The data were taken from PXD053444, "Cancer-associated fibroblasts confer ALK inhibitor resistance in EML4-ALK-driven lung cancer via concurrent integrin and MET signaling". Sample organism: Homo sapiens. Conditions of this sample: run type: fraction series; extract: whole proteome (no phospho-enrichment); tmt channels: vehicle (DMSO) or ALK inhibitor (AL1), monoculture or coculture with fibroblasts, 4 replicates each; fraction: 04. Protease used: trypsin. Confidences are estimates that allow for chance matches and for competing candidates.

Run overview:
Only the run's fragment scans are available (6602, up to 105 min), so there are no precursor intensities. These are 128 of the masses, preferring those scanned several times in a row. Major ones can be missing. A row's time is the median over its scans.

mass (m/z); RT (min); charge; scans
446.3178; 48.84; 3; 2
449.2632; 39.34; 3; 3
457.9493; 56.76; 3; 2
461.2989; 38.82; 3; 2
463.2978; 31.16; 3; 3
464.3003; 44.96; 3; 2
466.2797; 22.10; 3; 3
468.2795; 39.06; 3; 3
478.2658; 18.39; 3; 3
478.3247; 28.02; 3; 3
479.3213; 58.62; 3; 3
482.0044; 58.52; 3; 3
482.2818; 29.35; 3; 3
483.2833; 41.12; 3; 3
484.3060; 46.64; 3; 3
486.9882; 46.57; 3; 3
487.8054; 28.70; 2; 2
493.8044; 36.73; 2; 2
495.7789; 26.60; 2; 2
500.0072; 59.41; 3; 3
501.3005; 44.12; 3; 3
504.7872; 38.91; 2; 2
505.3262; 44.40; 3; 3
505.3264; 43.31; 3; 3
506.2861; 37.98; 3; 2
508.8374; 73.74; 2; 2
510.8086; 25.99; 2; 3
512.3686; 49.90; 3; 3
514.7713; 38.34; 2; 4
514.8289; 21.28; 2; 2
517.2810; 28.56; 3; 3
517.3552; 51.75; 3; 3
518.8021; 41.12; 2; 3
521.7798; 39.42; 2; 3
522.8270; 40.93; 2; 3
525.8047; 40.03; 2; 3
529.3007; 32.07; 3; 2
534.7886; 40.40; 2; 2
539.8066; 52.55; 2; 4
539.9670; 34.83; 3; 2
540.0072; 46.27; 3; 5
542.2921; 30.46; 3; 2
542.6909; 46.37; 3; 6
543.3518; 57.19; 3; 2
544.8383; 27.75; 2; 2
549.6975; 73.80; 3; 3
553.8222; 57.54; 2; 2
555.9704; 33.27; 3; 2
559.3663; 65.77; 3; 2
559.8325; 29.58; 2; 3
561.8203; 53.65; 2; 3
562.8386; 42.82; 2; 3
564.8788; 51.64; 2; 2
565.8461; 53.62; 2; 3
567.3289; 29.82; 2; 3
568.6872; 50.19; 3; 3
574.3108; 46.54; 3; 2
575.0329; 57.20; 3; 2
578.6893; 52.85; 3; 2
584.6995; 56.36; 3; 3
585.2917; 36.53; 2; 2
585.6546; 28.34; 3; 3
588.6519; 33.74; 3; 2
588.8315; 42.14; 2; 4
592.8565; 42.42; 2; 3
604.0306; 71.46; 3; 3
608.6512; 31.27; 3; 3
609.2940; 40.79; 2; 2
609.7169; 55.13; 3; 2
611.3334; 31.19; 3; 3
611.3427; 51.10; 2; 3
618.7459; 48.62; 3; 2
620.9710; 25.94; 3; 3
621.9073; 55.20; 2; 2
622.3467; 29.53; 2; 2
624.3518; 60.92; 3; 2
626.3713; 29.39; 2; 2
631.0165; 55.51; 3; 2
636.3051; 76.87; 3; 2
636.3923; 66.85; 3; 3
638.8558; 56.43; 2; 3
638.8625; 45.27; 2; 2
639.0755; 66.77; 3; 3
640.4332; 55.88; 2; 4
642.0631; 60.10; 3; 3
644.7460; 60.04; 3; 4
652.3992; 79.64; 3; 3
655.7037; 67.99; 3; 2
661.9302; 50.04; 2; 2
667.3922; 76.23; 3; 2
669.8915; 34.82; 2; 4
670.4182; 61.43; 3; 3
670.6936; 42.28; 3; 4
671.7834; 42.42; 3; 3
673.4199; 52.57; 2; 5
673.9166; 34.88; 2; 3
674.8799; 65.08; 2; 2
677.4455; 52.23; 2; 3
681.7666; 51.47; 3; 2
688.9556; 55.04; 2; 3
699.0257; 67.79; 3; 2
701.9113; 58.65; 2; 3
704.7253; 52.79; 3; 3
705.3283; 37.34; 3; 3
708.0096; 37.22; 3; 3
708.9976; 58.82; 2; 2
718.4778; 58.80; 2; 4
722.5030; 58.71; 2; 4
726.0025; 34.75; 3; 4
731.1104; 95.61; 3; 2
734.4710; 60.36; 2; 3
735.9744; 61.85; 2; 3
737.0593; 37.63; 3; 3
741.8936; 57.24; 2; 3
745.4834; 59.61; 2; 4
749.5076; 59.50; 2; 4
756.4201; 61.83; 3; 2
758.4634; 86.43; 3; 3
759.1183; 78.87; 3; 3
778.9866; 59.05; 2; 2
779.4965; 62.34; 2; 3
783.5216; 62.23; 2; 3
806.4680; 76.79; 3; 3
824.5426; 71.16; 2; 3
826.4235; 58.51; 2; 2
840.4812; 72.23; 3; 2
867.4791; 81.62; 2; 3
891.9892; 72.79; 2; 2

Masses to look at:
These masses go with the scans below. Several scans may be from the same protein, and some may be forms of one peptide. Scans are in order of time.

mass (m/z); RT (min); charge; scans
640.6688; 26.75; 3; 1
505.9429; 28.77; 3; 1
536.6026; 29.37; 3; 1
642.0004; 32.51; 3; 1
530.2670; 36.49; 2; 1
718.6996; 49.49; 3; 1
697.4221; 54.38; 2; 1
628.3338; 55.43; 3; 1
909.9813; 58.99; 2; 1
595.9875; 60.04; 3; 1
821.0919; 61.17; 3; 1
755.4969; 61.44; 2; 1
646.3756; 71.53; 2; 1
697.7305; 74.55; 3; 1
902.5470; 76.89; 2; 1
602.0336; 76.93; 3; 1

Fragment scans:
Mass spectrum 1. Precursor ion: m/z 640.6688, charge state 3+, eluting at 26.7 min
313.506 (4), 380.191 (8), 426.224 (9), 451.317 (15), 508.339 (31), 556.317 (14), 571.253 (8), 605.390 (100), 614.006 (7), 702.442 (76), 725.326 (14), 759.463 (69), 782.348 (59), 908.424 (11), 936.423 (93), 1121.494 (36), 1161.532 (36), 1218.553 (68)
Explained peaks: 380.191 int(PGPQ), 451.317 y1, 508.339 y2, 571.253 b6, 605.390 y3, 702.442 y4, 725.326 b8, 759.463 y5, 782.348 b9, 908.424 a11, 936.423 b11, 1161.532 b13, 1218.553 b14
Assignment: NGERGGPGGPGPQGPPGK(+304.21) 0.99

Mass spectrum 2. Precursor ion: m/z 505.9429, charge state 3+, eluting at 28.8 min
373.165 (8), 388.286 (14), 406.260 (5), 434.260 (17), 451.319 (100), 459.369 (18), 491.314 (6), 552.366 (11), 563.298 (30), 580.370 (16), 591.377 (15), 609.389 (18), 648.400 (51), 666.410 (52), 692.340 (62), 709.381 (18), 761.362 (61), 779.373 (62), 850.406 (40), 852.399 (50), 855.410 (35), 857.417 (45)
Explained peaks: 406.260 a1, 434.260 b1, 451.319 y1, 552.366 y2, 563.298 b2, 591.377 y3-H2O, 609.389 y3, 648.400 y4-H2O, 666.410 y4, 692.340 b3, 761.362 b4-H2O, 779.373 b4, 850.406 b5
Assignment: (+304.21)-EEESAGGTK(+304.21) 0.99

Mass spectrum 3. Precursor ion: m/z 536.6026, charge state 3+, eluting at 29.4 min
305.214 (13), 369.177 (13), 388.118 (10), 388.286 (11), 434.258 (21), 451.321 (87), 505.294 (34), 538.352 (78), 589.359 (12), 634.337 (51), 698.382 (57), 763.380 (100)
Explained peaks: 305.214 tag ion, 434.258 b1, 451.321 y1, 505.294 b2, 538.352 y2, 634.337 b3, 698.382 y3, 763.380 b4
Assignment: (+304.21)-EAEEM(+15.99)C(+57.02)SK(+304.21) 0.99

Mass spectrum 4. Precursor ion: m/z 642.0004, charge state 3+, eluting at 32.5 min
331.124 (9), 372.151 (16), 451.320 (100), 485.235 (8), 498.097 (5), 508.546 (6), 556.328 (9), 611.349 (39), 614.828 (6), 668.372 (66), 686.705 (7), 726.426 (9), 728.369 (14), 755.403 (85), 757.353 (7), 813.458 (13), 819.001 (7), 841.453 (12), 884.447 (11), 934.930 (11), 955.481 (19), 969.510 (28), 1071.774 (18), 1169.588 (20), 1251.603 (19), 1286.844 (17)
Explained peaks: 372.151 b4, 451.320 y1, 485.235 b5, 611.349 y2, 668.372 y3, 728.369 b7, 755.403 y4, 813.458 a8, 841.453 b8, 884.447 y5, 955.481 y6, 969.510 b9, 1169.588 b11
Assignment: GGEQISRIQAESGC(+57.02)K(+304.21) 0.99

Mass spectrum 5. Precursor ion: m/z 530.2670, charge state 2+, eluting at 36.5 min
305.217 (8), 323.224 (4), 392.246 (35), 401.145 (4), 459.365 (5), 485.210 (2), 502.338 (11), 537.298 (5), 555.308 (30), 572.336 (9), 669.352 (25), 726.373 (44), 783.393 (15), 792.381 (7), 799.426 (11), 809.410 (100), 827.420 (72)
Explained peaks: 392.246 b1, 537.298 b2-H2O, 555.308 b2, 669.352 b3, 726.373 b4, 799.426 a5, 809.410 b5-H2O, 827.420 b5
Assignment: (+304.21)-SYNGTVD 0.98

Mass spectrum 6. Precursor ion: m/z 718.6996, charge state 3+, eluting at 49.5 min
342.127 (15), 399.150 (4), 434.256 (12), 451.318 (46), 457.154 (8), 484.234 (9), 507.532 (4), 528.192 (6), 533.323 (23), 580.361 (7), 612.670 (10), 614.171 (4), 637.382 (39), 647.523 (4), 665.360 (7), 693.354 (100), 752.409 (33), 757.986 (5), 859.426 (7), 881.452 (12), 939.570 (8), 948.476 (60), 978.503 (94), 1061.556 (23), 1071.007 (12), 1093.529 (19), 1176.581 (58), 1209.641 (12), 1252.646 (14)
Explained peaks: 342.127 int(DPE), 399.150 int(PEDG), 434.256 b1, 451.318 y1, 457.154 int(DPED), 528.192 int(PEDGE), 533.323 b2, 580.361 y2, 637.382 y3, 665.360 a3, 693.354 b3, 752.409 y4, 859.426 b5-H2O, 881.452 y5, 948.476 b6, 978.503 y6, 1061.556 b7, 1093.529 y7, 1176.581 b8
Assignment: (+304.21)-EVC(+57.02)PSAIDPEDGEK(+304.21) 0.99

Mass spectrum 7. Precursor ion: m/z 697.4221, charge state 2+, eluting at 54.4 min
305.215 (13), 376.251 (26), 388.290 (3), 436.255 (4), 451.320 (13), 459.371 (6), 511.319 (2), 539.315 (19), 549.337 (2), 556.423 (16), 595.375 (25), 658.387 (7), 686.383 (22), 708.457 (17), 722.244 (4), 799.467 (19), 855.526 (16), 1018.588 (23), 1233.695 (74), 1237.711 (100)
Explained peaks: 305.215 tag ion, 376.251 b1, 451.320 y1, 511.319 a2, 539.315 b2, 595.375 y3, 658.387 a3, 686.383 b3, 708.457 y4, 799.467 b4, 855.526 y5, 1018.588 y6
Assignment: (+304.21)-AYFLGSK(+304.21) 0.99

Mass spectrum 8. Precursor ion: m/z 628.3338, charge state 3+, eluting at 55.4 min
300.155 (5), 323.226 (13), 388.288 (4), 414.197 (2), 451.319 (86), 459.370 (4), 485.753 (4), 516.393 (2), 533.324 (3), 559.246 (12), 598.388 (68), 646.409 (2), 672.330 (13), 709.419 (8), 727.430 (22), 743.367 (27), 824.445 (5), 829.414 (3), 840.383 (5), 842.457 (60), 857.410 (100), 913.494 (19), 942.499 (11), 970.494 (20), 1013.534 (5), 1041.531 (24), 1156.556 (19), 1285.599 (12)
Explained peaks: 300.155 int(DIA), 414.197 int(DIAN), 451.319 y1, 485.753 b9++, 559.246 b5, 598.388 y2, 672.330 b6, 709.419 y3-H2O, 727.430 y3, 743.367 b7, 824.445 y4-H2O, 829.414 a8, 840.383 b8-NH3, 842.457 y4, 857.410 b8, 913.494 y5, 942.499 a9, 970.494 b9, 1013.534 a10, 1041.531 b10, 1156.556 b11, 1285.599 b12
Assignment: TGREDIANLADEFK(+304.21) 0.99

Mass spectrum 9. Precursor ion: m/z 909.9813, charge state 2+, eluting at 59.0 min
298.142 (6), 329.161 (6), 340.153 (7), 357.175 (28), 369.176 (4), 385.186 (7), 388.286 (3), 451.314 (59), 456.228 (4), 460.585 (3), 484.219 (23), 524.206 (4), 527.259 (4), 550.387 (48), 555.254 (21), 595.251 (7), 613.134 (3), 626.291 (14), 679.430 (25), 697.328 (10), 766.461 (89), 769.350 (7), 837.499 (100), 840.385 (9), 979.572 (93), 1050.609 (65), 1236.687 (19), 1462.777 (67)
Explained peaks: 329.161 int(WAA), 340.153 b3-NH3, 357.175 b3, 451.314 y1, 484.219 int(PEWA), 550.387 y2, 555.254 int(PEWAA), 626.291 int(PEWAAA), 679.430 y3, 766.461 y4, 769.350 b6, 837.499 y5, 840.385 b7, 979.572 y7, 1050.609 y8, 1236.687 y9, 1462.777 y11
Assignment: NLEPEWAAAASEVK(+304.21) 0.99

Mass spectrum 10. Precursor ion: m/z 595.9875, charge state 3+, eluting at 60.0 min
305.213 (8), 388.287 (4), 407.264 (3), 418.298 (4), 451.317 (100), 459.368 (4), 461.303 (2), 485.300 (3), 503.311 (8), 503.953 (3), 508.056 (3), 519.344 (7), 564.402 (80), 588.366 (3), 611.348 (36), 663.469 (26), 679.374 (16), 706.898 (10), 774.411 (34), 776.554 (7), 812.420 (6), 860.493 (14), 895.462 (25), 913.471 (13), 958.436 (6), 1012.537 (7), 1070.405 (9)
Explained peaks: 305.213 tag ion, 418.298 b1, 451.317 y1, 519.344 b2, 611.348 y2, 679.374 b3, 774.411 y3, 895.462 b5-H2O, 913.471 b5, 1012.537 b6
Assignment: (+304.21)-LTC(+57.02)FSVYC(+57.02)K(+304.21) 0.99

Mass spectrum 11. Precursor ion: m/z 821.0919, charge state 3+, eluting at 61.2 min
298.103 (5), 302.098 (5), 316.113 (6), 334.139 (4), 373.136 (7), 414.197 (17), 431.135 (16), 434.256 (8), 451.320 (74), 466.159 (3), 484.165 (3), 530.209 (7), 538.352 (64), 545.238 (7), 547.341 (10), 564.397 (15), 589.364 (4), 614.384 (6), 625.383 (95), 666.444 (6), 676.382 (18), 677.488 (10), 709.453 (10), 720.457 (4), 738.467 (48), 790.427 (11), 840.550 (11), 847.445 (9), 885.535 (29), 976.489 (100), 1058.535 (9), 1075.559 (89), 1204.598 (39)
Explained peaks: 298.103 int(EGE-H2O), 302.098 int(GED), 316.113 int(EGE), 334.139 int(DAF), 373.136 int(GEDA), 414.197 int(LENG), 434.256 b1, 451.320 y1, 538.352 y2, 547.341 b2, 625.383 y3, 676.382 b3, 720.457 y4-H2O, 738.467 y4, 790.427 b4, 847.445 b5, 885.535 y5, 976.489 b6, 1058.535 b7-NH3, 1075.559 b7, 1204.598 b8
Assignment: (+304.21)-ELENGEVEGEDAFLSSK(+304.21) 0.99

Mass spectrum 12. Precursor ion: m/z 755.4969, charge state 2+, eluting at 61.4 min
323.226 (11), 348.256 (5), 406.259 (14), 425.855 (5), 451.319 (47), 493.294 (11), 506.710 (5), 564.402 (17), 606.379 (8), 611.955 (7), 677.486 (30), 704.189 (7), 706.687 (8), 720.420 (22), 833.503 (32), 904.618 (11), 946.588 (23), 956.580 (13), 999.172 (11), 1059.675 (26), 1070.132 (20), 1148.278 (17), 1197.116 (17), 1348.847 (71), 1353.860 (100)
Explained peaks: 406.259 b1, 451.319 y1, 493.294 b2, 564.402 y2, 606.379 b3, 677.486 y3, 720.420 b4, 833.503 b5, 904.618 y5, 946.588 b6, 1059.675 b7
Assignment: (+304.21)-TSLNILIK(+304.21) 0.99

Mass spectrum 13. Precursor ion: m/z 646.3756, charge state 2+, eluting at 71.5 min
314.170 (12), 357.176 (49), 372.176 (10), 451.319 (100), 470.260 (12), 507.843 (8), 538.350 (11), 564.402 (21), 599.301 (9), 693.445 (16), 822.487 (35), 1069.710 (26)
Explained peaks: 357.176 b3, 372.176 int(LEE), 451.319 y1, 470.260 b4, 564.402 y2, 599.301 b5, 693.445 y3, 822.487 y4
Assignment: QDILEEIK(+304.21) 0.99

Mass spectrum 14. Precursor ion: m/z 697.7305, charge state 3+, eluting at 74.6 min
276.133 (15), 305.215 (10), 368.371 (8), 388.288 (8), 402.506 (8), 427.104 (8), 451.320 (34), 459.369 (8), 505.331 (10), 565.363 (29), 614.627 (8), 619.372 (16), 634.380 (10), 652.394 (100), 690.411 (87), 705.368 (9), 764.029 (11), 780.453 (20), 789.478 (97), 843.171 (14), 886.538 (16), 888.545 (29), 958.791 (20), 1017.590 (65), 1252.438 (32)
Explained peaks: 276.133 int(FQ), 305.215 tag ion, 451.320 y1, 505.331 b2, 565.363 y2, 619.372 b3, 634.380 y3-H2O, 652.394 y3, 690.411 b4, 780.453 y4, 789.478 b5, 888.545 b6, 1017.590 b7
Assignment: (+304.21)-TVNAVVEFFQSNK(+304.21) 0.99

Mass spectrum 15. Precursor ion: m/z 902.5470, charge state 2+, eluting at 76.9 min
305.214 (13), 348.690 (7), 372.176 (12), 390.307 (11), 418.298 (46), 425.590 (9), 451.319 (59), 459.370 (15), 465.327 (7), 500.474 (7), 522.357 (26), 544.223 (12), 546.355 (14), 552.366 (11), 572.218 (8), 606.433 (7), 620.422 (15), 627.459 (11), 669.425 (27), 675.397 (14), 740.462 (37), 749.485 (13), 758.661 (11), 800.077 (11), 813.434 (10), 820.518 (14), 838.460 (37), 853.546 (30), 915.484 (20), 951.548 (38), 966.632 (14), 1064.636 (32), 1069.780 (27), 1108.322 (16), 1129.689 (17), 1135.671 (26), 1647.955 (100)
Explained peaks: 305.214 tag ion, 390.307 a1, 418.298 b1, 451.319 y1, 522.357 y2, 546.355 b2, 669.425 y3, 675.397 b3, 740.462 y4, 838.460 b4, 853.546 y5, 951.548 b5, 966.632 y6, 1064.636 b6, 1129.689 y7, 1135.671 b7
Assignment: (+304.21)-IQEYIIAFAK(+304.21) 0.99

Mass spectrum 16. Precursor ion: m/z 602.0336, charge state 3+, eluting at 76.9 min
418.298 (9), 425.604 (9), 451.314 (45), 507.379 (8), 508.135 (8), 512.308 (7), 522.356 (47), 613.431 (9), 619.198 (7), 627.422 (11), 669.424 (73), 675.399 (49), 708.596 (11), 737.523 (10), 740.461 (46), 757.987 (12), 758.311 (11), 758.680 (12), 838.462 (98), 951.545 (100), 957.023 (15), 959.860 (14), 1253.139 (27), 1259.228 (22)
Same neutral mass as scan 15, in a different charge state and at about the same time. Shared peaks include scan 15's b1, b3, b4, b5, y1, y2, y3 and y4.
Explained peaks: 418.298 b1, 451.314 y1, 522.356 y2, 669.424 y3, 675.399 b3, 740.461 y4, 838.462 b4, 951.545 b5
Assignment: (+304.21)-IQEYIIAFAK(+304.21) 0.99

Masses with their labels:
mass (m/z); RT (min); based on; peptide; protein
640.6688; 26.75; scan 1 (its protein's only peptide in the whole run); NGERGGPGGPGPQGPPGK(+304.21); COL3A1 (rests on one peptide)
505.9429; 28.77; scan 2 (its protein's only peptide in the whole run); (+304.21)-EEESAGGTK(+304.21); UBE2M (rests on one peptide)
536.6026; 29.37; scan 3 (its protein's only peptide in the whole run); (+304.21)-EAEEM(+15.99)C(+57.02)SK(+304.21); NAA15 (or a close relative) (rests on one peptide)
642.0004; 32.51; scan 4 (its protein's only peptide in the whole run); GGEQISRIQAESGC(+57.02)K(+304.21); FUBP3 (rests on one peptide)
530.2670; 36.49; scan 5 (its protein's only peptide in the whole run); (+304.21)-SYNGTVD; ITGB5 (rests on one peptide)
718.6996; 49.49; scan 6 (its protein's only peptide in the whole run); (+304.21)-EVC(+57.02)PSAIDPEDGEK(+304.21); ATG5 (rests on one peptide)
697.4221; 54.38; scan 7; (+304.21)-AYFLGSK(+304.21); CD109
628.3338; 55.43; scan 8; TGREDIANLADEFK(+304.21); ACO2
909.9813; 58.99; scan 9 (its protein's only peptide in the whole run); NLEPEWAAAASEVK(+304.21); PDIA6 (rests on one peptide)
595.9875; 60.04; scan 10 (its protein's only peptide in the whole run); (+304.21)-LTC(+57.02)FSVYC(+57.02)K(+304.21); DNMT1 (rests on one peptide)
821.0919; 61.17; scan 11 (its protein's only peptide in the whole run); (+304.21)-ELENGEVEGEDAFLSSK(+304.21); LUZP1 (rests on one peptide)
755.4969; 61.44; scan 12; (+304.21)-TSLNILIK(+304.21); CD109
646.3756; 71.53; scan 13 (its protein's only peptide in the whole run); QDILEEIK(+304.21); POP1 (rests on one peptide)
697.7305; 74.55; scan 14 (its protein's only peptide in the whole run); (+304.21)-TVNAVVEFFQSNK(+304.21); VPS13C (rests on one peptide)
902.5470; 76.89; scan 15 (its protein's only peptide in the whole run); (+304.21)-IQEYIIAFAK(+304.21); FMO3 (rests on one peptide)
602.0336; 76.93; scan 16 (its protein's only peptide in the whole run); (+304.21)-IQEYIIAFAK(+304.21); FMO3 (rests on one peptide)

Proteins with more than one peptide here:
- Scans 7 and 12: 2 peptides of CD109 antigen (CD109, Q6YHK3). These scans cover residues 162-169 and 445-451 of its 1445 residues.